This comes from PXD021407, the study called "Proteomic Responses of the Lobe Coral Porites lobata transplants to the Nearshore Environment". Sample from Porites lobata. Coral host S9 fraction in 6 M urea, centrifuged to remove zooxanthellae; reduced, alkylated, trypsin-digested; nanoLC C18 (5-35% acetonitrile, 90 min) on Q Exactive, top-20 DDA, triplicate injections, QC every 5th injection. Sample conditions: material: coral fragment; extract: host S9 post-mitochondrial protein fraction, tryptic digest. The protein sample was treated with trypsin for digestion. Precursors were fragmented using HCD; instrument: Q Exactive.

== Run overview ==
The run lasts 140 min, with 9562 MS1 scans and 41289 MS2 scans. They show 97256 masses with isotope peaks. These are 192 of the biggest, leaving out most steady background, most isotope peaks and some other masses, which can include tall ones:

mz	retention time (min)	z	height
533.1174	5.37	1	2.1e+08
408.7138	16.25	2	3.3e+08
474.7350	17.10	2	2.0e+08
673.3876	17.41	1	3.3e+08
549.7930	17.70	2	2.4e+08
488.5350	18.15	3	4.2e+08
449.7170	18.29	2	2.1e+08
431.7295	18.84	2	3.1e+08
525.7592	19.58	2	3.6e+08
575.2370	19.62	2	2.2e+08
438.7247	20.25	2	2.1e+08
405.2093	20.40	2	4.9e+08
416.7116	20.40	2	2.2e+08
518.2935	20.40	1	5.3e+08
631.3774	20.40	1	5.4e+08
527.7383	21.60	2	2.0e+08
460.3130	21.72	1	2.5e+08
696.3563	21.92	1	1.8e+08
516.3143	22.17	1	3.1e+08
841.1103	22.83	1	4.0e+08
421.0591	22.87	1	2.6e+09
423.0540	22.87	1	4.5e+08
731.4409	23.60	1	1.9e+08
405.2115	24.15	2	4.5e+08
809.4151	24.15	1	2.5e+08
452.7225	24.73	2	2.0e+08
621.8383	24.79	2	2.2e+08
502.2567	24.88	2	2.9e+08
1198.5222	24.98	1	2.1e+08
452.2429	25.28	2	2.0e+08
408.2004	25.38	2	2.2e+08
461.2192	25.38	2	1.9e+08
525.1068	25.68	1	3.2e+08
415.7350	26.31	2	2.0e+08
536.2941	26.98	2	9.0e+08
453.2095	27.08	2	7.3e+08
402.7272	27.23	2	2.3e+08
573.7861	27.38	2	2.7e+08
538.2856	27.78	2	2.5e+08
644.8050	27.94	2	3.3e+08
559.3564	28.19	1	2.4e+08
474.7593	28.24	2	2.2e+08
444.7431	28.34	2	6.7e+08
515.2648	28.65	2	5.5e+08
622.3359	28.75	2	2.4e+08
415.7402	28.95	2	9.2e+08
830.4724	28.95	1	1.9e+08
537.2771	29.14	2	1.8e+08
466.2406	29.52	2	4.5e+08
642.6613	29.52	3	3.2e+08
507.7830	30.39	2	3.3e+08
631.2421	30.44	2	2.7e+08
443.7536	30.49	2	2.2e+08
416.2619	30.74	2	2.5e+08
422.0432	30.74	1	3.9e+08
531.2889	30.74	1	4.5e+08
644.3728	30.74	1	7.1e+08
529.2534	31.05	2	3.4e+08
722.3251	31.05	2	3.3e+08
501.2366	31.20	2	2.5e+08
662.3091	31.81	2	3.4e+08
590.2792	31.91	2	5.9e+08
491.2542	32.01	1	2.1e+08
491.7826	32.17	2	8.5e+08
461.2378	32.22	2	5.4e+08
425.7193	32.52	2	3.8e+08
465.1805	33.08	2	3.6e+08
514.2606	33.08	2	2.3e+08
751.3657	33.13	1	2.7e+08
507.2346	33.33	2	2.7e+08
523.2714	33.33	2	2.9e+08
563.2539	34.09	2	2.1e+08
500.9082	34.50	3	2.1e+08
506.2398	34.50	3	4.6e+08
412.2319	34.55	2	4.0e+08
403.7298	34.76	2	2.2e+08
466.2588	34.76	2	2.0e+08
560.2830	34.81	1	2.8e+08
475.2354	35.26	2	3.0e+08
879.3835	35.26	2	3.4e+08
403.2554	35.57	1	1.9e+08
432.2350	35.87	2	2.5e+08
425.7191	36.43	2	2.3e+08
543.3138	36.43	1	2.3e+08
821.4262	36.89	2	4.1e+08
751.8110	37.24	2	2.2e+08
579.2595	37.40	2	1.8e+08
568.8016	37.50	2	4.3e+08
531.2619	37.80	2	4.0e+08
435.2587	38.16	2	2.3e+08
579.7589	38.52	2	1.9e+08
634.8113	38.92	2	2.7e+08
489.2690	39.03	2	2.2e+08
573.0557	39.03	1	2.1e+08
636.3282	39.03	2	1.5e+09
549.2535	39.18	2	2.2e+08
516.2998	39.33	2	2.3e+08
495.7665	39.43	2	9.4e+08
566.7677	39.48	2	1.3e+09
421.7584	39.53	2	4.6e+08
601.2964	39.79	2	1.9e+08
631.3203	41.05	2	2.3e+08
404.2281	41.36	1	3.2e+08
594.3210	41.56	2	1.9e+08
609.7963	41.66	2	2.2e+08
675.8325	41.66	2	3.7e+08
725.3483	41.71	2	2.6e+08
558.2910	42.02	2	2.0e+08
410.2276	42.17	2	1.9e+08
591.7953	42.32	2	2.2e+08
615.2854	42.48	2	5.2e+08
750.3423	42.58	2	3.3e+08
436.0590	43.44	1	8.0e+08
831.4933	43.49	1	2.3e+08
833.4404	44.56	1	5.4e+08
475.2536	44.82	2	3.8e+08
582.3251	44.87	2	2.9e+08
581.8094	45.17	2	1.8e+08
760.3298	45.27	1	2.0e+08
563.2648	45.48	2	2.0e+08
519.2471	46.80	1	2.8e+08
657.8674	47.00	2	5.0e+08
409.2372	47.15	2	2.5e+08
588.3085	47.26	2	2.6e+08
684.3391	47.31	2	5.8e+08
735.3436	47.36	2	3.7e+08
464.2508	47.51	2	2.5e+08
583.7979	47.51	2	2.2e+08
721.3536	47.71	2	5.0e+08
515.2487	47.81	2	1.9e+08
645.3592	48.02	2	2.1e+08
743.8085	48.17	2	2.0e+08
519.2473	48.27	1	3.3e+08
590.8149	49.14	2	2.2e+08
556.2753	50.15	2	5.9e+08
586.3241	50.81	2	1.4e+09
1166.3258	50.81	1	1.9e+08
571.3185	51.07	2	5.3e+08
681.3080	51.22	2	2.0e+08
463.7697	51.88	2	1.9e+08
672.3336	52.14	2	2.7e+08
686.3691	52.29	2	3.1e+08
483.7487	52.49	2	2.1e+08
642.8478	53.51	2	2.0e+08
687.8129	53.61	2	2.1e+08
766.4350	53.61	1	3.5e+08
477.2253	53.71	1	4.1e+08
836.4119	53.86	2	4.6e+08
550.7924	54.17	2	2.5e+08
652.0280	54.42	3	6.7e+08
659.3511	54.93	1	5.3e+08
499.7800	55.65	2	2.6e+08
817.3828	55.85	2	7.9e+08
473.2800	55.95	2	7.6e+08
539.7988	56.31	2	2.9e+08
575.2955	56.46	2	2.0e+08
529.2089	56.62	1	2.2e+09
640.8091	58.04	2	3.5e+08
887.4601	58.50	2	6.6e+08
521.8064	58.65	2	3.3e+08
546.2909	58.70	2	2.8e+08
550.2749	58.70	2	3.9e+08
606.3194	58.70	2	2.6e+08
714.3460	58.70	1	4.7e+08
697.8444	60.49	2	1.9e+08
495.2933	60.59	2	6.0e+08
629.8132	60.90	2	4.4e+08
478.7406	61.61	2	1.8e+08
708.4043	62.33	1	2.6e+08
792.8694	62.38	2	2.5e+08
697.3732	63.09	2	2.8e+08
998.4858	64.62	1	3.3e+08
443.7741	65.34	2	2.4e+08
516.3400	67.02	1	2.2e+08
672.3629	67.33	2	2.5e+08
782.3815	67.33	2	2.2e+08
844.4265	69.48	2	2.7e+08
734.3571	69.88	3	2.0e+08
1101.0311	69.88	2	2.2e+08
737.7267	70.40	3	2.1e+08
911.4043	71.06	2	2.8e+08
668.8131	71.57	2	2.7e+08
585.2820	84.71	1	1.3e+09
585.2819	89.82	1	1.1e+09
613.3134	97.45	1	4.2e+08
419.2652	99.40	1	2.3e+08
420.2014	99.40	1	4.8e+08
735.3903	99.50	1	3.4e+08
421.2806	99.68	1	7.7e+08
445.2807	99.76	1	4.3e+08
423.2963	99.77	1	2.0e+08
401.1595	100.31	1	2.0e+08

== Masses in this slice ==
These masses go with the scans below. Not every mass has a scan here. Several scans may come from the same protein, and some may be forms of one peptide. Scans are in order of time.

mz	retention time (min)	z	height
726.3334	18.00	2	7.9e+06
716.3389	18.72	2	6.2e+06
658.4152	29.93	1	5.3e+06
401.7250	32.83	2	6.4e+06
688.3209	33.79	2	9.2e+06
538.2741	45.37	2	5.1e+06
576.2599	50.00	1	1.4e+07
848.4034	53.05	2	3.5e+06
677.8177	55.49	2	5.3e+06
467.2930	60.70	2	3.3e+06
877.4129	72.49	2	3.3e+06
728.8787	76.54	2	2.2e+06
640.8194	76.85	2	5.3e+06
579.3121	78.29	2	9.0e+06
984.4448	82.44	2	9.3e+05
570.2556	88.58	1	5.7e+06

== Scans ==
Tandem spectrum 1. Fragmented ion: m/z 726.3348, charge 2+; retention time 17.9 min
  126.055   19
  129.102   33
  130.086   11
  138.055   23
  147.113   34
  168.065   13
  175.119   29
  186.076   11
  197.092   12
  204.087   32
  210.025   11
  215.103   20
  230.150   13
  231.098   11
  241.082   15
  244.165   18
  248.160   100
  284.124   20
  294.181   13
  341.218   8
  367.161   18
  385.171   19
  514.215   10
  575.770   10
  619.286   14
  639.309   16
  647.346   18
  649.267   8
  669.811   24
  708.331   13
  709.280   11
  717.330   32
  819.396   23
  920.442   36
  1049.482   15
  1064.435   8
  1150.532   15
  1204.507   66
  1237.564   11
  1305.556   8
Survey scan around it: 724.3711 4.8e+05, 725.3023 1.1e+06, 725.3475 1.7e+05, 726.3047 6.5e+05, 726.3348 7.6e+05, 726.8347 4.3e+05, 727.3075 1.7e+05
Proposed peptides: {"[Acetyl]-ATSTETGDRQDTK": 0.99}
From: Sorting nexin-3 (PLOB_00000385, A0ABN8MS47)
Peaks accounted for:
248.160,y2
1204.507,b11
920.442,y8
147.113,y1
129.102,y1-H2O
717.330,prec-H2O^2+
669.811,y12^2+
819.396,y7
284.124,b3-H2O
215.103,b2
385.171,b4-H2O
647.346,y5
1150.532,y10
1049.482,y9
619.286,y11^2+
230.150,y2-H2O
197.092,b2-H2O
1237.564,y11
130.086,y1-NH3
231.098,internal TE
514.215,b5-H2O
575.770,y10^2+
1305.556,b12

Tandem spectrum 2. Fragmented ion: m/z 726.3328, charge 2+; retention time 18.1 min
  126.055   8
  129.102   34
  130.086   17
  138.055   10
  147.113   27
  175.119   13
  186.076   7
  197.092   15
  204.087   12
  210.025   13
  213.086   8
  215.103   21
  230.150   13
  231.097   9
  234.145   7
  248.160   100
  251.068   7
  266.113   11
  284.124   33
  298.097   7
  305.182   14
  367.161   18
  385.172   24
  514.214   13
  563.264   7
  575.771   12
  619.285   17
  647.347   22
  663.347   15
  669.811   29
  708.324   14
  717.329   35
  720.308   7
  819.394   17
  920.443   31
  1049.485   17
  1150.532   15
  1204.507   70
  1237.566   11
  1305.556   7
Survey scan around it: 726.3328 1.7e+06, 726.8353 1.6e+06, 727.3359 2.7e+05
Same precursor as scan 1 and at about the same time. The peaks in common include that scan's y7, y8, y9, y10, y10^2+, y11, y11^2+ and y12^2+.
Proposed peptides: {"[Acetyl]-ATSTETGDRQDTK": 0.99}
From: Sorting nexin-3 (PLOB_00000385, A0ABN8MS47)
Peaks accounted for:
248.160,y2
1204.507,b11
717.329,prec-H2O^2+
129.102,y1-H2O
284.124,b3-H2O
920.443,y8
669.811,y12^2+
147.113,y1
385.172,b4-H2O
647.347,y5
215.103,b2
619.285,y11^2+
819.394,y7
130.086,y1-NH3
1049.485,y9
1150.532,y10
197.092,b2-H2O
514.214,b5-H2O
230.150,y2-H2O
575.771,y10^2+
1237.566,y11
231.097,internal TE
213.086,internal TE-H2O
1305.556,b12

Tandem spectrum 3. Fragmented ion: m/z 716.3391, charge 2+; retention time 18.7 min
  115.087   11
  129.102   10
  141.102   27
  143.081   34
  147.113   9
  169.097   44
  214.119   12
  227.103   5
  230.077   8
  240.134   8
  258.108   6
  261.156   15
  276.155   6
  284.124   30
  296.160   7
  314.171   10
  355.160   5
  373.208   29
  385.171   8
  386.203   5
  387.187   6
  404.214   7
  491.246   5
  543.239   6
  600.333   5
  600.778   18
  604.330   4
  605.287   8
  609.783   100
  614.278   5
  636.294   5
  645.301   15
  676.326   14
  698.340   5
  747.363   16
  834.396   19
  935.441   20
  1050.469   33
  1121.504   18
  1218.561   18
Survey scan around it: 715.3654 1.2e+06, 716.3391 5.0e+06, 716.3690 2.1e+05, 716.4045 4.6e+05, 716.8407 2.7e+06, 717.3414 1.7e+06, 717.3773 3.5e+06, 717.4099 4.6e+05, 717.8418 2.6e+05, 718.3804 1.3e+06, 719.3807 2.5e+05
Proposed peptides: {"AAAPADTSAANTENK": 0.99}
From: ACB domain-containing protein (PLOB_00040790, A0ABN8PDT1)
Peaks accounted for:
609.783,y12^2+
169.097,internal AP
143.081,b2
1050.469,y10
284.124,internal PAD
141.102,internal AP-CO
935.441,y9
834.396,y8
600.778,y12-H2O^2+
1121.504,y11
1218.561,y12
747.363,y7
645.301,y13^2+
261.156,y2
676.326,y6
214.119,b3
115.087,a2
129.102,y1-H2O
147.113,y1
605.287,y5
240.134,internal AAP
385.171,internal PADT
543.239,internal PADTSA
636.294,y13-H2O^2+
355.160,internal APAD
491.246,y4

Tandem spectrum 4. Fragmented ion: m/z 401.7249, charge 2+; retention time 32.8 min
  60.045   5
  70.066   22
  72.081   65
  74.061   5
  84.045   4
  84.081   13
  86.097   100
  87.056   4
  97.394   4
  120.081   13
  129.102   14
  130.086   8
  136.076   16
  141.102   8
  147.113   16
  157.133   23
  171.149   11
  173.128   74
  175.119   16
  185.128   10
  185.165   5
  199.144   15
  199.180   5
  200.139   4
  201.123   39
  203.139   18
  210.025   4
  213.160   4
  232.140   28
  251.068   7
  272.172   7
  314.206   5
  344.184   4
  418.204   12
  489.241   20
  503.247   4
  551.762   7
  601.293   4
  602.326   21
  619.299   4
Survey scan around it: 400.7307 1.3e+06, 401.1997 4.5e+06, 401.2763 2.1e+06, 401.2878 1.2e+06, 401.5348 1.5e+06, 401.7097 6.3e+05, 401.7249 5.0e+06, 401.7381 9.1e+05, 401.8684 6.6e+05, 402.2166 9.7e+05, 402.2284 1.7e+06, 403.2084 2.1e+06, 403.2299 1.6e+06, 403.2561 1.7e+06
Proposed peptides: {"SLLAADGR": 0.98}
From: Thiopurine S-methyltransferase (PLOB_00046340, A0ABN8PTN1)
Peaks accounted for:
86.097,immonium L/I
173.128,a2
201.123,b2
232.140,y2
157.133,internal LA-CO
602.326,y6
489.241,y5
175.119,y1
418.204,y4
185.128,internal LA
314.206,b3
60.045,a1

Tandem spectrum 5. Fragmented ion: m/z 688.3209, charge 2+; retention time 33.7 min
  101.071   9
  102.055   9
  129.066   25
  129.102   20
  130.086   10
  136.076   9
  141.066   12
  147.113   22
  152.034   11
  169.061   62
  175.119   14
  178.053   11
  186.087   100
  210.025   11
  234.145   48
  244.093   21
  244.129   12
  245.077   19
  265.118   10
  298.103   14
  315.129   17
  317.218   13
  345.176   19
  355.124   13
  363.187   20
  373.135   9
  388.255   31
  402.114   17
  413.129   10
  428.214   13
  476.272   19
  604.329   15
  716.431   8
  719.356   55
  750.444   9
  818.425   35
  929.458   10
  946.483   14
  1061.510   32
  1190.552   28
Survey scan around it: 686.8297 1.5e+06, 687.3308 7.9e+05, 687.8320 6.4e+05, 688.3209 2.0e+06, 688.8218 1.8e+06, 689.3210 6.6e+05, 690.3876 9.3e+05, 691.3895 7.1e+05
Proposed peptides: {"GQEDQVDQLESK": 0.99}
From: Sorting nexin 8 (PLOB_00004720, A0ABN8NBR1)
Peaks accounted for:
186.087,b2
169.061,b2-NH3
719.356,y6
234.145,y2
818.425,y7
1061.510,y9
1190.552,y10
147.113,y1
244.093,internal DQ
363.187,y3
129.102,y1-H2O
476.272,y4
345.176,y3-H2O
245.077,internal ED
315.129,b3
604.329,y5
298.103,b3-NH3
946.483,y8
355.124,internal QED-H2O
929.458,y8-NH3
413.129,b4-NH3
130.086,y1-NH3
373.135,internal QED
102.055,immonium E
101.071,immonium Q

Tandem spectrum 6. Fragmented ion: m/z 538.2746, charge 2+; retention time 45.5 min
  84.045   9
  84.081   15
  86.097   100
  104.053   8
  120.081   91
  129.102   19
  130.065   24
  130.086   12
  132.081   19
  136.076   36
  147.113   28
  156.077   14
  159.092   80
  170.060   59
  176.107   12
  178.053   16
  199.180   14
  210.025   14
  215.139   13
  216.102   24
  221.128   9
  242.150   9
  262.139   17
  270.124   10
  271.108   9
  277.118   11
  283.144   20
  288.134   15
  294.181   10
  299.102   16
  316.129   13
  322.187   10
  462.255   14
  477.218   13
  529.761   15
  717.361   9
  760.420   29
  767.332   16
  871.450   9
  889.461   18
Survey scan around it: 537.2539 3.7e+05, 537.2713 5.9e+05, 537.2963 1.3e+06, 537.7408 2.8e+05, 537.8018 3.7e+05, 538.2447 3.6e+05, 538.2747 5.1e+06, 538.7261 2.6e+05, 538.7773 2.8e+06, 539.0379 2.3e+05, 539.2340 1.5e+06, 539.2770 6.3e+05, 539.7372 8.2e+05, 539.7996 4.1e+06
Proposed peptides: {"WENALTVDK": 0.99}
From: alpha-L-fucosidase (PLOB_00048893, A0ABN8PVX0)
Peaks accounted for:
86.097,immonium L/I
159.092,immonium W
760.420,y7
147.113,y1
129.102,y1-H2O
889.461,y8
262.139,y2
529.761,prec-NH3^2+
84.081,immonium K-NH3
288.134,a2
462.255,y4
316.129,b2
130.086,y1-NH3
871.450,y8-H2O
84.045,immonium E-H2O

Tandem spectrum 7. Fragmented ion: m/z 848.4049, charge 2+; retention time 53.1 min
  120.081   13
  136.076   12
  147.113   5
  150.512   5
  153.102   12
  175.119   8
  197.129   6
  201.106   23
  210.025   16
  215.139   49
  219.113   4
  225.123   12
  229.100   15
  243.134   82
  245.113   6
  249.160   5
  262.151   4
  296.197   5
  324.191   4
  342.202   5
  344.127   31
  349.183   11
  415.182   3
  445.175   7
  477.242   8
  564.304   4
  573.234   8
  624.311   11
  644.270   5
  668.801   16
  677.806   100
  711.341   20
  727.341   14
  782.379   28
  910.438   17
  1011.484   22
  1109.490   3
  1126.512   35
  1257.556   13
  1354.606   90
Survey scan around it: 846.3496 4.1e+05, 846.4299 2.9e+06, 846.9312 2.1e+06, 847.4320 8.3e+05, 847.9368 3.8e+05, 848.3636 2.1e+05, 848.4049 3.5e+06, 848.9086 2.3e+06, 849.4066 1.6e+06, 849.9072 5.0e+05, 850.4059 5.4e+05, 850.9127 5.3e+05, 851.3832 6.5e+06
Proposed peptides: {"ELVPMDTQASFQSSR": 0.99}
From: Sorting nexin 8 (PLOB_00004720, A0ABN8NBR1)
Peaks accounted for:
677.806,y12^2+
1354.606,y12
243.134,b2
215.139,a2
1126.512,y10
344.127,internal PMD
782.379,y7
201.106,internal PM-CO
1011.484,y9
711.341,y6
910.438,y8
668.801,y12-H2O^2+
229.100,internal PM
727.341,y13^2+
120.081,immonium F
1257.556,y11
225.123,b2-H2O
349.183,y3
624.311,y5
573.234,internal PMDTQ
477.242,y4
175.119,y1
445.175,internal PMDT
197.129,internal VP
644.270,internal PMDTQA
342.202,b3
324.191,b3-H2O
262.151,y2
1109.490,y10-NH3

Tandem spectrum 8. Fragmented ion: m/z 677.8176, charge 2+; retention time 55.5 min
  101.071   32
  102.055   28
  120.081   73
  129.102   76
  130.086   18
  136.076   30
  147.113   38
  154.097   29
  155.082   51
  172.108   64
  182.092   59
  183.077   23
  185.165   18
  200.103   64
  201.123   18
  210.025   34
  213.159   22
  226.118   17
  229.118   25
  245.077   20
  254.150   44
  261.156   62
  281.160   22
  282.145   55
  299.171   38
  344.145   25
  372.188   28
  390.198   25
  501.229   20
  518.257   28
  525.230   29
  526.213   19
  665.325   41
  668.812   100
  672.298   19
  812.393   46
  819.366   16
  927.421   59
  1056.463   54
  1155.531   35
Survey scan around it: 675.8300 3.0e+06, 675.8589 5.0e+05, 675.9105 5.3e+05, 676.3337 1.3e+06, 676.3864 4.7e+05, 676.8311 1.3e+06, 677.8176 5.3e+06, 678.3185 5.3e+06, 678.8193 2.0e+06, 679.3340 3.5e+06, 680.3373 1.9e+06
Proposed peptides: {"QAVEDFFQENK": 0.99}
From: Thiopurine S-methyltransferase (PLOB_00046340, A0ABN8PTN1)
Peaks accounted for:
668.812,prec-H2O^2+
129.102,y1-H2O
120.081,immonium F
200.103,b2
172.108,a2
261.156,y2
182.092,b2-H2O
927.421,y7
282.145,b3-NH3
1056.463,y8
812.393,y6
665.325,y5
299.171,b3
147.113,y1
1155.531,y9
101.071,a1
525.230,b5-H2O
372.188,y3-H2O
518.257,y4
102.055,immonium E
390.198,y3
229.118,internal VE
344.145,internal VED
183.077,b2-NH3
281.160,b3-H2O
501.229,y4-NH3
245.077,internal ED
672.298,b6-H2O
526.213,b5-NH3
201.123,internal VE-CO
130.086,y1-NH3
819.366,b7-H2O

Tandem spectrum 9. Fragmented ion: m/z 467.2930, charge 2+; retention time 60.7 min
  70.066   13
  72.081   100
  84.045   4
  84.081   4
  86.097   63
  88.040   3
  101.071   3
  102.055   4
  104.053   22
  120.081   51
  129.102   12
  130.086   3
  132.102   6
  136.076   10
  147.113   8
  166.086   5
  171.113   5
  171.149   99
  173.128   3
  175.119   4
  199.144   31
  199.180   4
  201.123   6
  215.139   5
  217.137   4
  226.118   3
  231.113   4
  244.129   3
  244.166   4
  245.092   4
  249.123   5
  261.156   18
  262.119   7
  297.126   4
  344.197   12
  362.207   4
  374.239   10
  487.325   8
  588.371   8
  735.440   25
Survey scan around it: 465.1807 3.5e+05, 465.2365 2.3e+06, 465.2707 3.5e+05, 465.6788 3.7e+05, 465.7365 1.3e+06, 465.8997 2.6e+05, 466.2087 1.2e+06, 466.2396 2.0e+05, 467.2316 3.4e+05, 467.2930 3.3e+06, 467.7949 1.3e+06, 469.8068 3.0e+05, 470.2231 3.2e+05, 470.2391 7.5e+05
Proposed peptides: {"VVFTLLNK": 0.99}
From: Synaptobrevin homolog YKT6 (PLOB_00026303, A0ABN8RRL7)
Peaks accounted for:
72.081,immonium V
171.149,a2
86.097,immonium L/I
120.081,immonium F
199.144,b2
735.440,y6
261.156,y2
129.102,y1-H2O
344.197,internal FTL-H2O
374.239,y3
588.371,y5
147.113,y1
487.325,y4
249.123,internal FT
215.139,internal TL
231.113,internal FT-H2O
84.081,immonium K-NH3
362.207,internal FTL
244.166,y4^2+
130.086,y1-NH3
244.129,y2-NH3

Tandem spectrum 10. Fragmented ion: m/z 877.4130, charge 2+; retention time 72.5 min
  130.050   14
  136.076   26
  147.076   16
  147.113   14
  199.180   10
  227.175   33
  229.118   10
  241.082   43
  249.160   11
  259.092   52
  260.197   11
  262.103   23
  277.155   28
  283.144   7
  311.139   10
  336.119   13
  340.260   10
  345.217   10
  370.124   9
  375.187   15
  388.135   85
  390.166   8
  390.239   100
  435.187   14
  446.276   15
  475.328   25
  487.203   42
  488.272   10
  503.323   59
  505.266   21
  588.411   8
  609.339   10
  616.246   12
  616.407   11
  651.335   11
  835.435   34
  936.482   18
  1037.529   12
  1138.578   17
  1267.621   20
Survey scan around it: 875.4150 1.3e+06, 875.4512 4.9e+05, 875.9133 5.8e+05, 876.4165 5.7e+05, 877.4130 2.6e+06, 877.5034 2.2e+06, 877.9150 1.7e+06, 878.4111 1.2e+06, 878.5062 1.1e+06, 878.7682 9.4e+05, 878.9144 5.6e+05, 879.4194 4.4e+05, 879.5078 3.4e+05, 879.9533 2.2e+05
Proposed peptides: {"[Acetyl]-SEEVETTTPEYWLK": 0.99}
From: Thiopurine S-methyltransferase (PLOB_00046340, A0ABN8PTN1)
Peaks accounted for:
388.135,b3
259.092,b2
241.082,b2-H2O
487.203,b4
835.435,y6
136.076,immonium Y
1267.621,y10
936.482,y7
1138.578,y9
446.276,y3
147.113,y1
130.050,b1
1037.529,y8
616.246,b5
260.197,y2
229.118,internal EV
609.339,y4
370.124,b3-H2O
390.166,internal PEY

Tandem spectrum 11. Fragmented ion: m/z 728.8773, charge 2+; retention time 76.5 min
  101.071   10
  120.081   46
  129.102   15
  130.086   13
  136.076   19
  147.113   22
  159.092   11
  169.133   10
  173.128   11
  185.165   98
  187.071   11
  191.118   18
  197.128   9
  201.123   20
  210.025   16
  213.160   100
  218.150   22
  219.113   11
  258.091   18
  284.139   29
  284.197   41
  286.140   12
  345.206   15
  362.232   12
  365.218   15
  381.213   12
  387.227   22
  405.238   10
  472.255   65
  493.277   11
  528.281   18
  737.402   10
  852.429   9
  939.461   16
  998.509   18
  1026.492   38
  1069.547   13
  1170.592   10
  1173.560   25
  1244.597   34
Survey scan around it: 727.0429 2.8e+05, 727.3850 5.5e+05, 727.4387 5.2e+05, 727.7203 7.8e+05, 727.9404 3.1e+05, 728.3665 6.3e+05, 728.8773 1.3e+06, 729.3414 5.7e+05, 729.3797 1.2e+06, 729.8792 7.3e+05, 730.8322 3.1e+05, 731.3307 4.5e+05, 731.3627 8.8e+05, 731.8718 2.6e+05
Proposed peptides: {"VLAFSSDMLQFAK": 0.99}
From: Sorting nexin 8 (PLOB_00004720, A0ABN8NBR1)
Peaks accounted for:
213.160,b2
185.165,a2
120.081,immonium F
284.197,b3
1026.492,y9
1244.597,y11
1173.560,y10
218.150,y2
147.113,y1
201.123,y2-NH3
191.118,internal AF-CO
939.461,y8
365.218,y3
129.102,y1-H2O
130.086,y1-NH3
219.113,internal AF
493.277,y4
101.071,immonium Q
737.402,y6
852.429,y7

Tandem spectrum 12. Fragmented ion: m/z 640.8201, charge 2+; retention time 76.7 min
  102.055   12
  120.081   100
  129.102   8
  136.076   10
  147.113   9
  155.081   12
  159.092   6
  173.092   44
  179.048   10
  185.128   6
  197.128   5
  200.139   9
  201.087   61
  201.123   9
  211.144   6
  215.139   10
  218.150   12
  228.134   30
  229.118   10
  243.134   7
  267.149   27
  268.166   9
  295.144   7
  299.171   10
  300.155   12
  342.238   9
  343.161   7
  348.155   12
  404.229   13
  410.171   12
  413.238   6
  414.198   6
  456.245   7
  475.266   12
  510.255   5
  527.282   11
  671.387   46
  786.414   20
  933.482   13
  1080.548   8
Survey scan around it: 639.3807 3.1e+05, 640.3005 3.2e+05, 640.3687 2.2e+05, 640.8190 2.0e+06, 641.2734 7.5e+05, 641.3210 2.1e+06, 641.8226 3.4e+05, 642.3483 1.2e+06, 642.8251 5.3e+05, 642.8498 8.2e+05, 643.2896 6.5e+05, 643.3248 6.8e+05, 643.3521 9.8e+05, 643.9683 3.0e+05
Proposed peptides: {"AEFFDPVAWAK": 0.99}
From: alpha-L-fucosidase (PLOB_00048893, A0ABN8PVX0)
Peaks accounted for:
120.081,immonium F
201.087,b2
671.387,y6
173.092,a2
267.149,internal FF-CO
786.414,y7
933.482,y8
404.229,y3
102.055,immonium E
348.155,b3
410.171,internal FFD
218.150,y2
475.266,y4
147.113,y1
201.123,y2-NH3
268.166,internal PVA
200.139,y2-H2O
1080.548,y9
129.102,y1-H2O
295.144,internal FF
159.092,immonium W
197.128,internal PV

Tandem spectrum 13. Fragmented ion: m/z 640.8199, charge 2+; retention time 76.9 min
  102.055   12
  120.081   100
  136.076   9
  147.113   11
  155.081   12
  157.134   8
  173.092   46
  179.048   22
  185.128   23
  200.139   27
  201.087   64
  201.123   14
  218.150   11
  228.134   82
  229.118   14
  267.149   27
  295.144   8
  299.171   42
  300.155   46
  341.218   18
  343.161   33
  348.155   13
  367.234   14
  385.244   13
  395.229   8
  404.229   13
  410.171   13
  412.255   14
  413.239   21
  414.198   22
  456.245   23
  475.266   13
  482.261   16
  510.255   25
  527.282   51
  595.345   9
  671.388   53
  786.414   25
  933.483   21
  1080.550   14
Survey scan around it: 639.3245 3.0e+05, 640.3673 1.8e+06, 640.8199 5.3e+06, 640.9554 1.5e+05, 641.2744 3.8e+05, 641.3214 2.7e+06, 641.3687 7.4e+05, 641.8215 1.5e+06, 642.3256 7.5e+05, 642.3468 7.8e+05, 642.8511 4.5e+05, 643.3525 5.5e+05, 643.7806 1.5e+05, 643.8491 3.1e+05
Same precursor as scan 12 and at about the same time. Recurring here: scan 12's y1, y2, y3, y4, y6, y7, y8 and y9.
Proposed peptides: {"AEFFDPVAWAK": 0.99}
From: alpha-L-fucosidase (PLOB_00048893, A0ABN8PVX0)
Peaks accounted for:
120.081,immonium F
201.087,b2
671.388,y6
173.092,a2
200.139,y2-H2O
786.414,y7
933.483,y8
201.123,y2-NH3
1080.550,y9
404.229,y3
348.155,b3
410.171,internal FFD
475.266,y4
102.055,immonium E
147.113,y1
218.150,y2

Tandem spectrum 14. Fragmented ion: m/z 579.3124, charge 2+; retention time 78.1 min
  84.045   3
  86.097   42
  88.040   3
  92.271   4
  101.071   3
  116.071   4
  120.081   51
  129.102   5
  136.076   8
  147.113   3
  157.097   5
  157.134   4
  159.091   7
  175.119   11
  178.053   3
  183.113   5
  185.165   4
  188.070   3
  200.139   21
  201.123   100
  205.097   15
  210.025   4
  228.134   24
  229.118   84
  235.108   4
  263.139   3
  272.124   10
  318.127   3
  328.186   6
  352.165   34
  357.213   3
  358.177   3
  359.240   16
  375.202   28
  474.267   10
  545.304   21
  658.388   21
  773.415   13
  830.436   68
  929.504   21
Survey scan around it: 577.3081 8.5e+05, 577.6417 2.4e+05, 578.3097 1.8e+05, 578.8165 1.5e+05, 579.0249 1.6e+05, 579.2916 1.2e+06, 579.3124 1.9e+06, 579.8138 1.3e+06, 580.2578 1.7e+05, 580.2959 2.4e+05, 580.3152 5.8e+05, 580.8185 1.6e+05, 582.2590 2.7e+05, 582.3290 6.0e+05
Proposed peptides: {"DLVGDLADAIR": 0.99}
From: alpha-L-fucosidase (PLOB_00048893, A0ABN8PVX0)
Peaks accounted for:
201.123,a2
229.118,b2
830.436,y8
86.097,immonium L/I
658.388,y6
929.504,y9
545.304,y5
359.240,y3
773.415,y7
175.119,y1
272.124,internal VGD
474.267,y4
328.186,b3
157.097,internal VG
129.102,internal VG-CO
88.040,a1

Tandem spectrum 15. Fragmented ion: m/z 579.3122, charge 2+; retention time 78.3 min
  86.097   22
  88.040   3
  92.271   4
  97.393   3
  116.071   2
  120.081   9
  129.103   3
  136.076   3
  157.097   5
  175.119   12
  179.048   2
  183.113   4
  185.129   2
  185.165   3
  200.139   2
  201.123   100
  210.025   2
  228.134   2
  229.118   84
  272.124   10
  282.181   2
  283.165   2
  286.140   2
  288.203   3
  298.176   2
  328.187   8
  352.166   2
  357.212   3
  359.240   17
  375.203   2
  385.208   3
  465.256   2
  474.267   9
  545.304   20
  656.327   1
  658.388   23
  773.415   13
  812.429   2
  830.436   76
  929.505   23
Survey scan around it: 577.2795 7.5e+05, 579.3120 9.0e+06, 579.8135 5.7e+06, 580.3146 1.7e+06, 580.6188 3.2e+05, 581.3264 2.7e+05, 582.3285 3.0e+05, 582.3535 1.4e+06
Same precursor as scan 14 and at about the same time. The peaks in common include that scan's y1, y3, y4, y5, y6, y7, y8 and y9.
Proposed peptides: {"DLVGDLADAIR": 0.99}
From: alpha-L-fucosidase (PLOB_00048893, A0ABN8PVX0)
Peaks accounted for:
201.123,a2
229.118,b2
830.436,y8
658.388,y6
929.505,y9
86.097,immonium L/I
545.304,y5
359.240,y3
773.415,y7
175.119,y1
272.124,internal VGD
474.267,y4
328.187,b3
157.097,internal VG
385.208,b4
288.203,y2
129.103,internal VG-CO
357.212,a4
88.040,a1
286.140,internal GDL
465.256,y9^2+
185.129,internal LA
812.429,y8-H2O

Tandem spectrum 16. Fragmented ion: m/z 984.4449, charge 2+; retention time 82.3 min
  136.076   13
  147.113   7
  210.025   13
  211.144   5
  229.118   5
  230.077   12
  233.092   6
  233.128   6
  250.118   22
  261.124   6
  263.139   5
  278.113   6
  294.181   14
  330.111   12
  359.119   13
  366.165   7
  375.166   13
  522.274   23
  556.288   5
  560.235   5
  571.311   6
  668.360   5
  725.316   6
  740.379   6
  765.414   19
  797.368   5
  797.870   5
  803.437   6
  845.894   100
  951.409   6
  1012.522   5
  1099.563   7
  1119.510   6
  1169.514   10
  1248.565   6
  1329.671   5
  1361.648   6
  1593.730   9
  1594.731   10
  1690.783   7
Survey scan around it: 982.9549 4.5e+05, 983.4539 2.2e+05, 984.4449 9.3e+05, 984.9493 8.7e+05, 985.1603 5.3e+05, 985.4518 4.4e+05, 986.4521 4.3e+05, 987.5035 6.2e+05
Proposed peptides: {"NYPPTFEYTDFAPMFK": 0.99}
From: alpha-L-fucosidase (PLOB_00048893, A0ABN8PVX0)
Peaks accounted for:
845.894,y14^2+
522.274,y4
250.118,a2
294.181,y2
375.166,b3
136.076,immonium Y
1594.731,y13 13C
1593.730,y13
147.113,y1
1690.783,y14
1119.510,y9
1248.565,y10
233.128,internal YP-CO
278.113,b2
740.379,y6
261.124,internal YP
797.870,y13^2+ 13C
797.368,y13^2+

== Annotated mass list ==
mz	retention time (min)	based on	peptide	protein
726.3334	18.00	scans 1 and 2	[Acetyl]-ATSTETGDRQDTK	Sorting nexin-3 (A0ABN8MS47)
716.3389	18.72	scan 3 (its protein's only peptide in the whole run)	AAAPADTSAANTENK	ACB domain-containing protein (A0ABN8PDT1) (rests on one peptide)
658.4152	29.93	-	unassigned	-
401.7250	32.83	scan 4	SLLAADGR	Thiopurine S-methyltransferase (A0ABN8PTN1)
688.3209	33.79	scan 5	GQEDQVDQLESK	Sorting nexin 8 (A0ABN8NBR1)
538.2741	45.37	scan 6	WENALTVDK	alpha-L-fucosidase (A0ABN8PVX0)
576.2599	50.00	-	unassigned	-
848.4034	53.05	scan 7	ELVPMDTQASFQSSR	Sorting nexin 8 (A0ABN8NBR1)
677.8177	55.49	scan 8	QAVEDFFQENK	Thiopurine S-methyltransferase (A0ABN8PTN1)
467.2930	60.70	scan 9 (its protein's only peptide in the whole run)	VVFTLLNK	Synaptobrevin homolog YKT6 (A0ABN8RRL7) (rests on one peptide)
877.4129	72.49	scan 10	[Acetyl]-SEEVETTTPEYWLK	Thiopurine S-methyltransferase (A0ABN8PTN1)
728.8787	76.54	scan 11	VLAFSSDMLQFAK	Sorting nexin 8 (A0ABN8NBR1)
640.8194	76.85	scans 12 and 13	AEFFDPVAWAK	alpha-L-fucosidase (A0ABN8PVX0)
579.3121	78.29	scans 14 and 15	DLVGDLADAIR	alpha-L-fucosidase (A0ABN8PVX0)
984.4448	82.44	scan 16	NYPPTFEYTDFAPMFK	alpha-L-fucosidase (A0ABN8PVX0)
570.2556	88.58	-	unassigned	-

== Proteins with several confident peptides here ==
- Scans 4, 8 and 10: 3 peptides of Thiopurine S-methyltransferase (PLOB_00046340, A0ABN8PTN1). These scans cover residues 3-16, 284-294 and 369-376 of its 444 residues.
- Scans 5, 7 and 11: 3 peptides of Sorting nexin 8 (PLOB_00004720, A0ABN8NBR1). These scans cover residues 268-282, 306-318 and 423-434 of its 519 residues.
- Scans 6, 12, 13, 14, 15 and 16: 4 peptides of alpha-L-fucosidase (PLOB_00048893, A0ABN8PVX0). These scans cover residues 79-105, 146-156 and 277-285 of its 451 residues.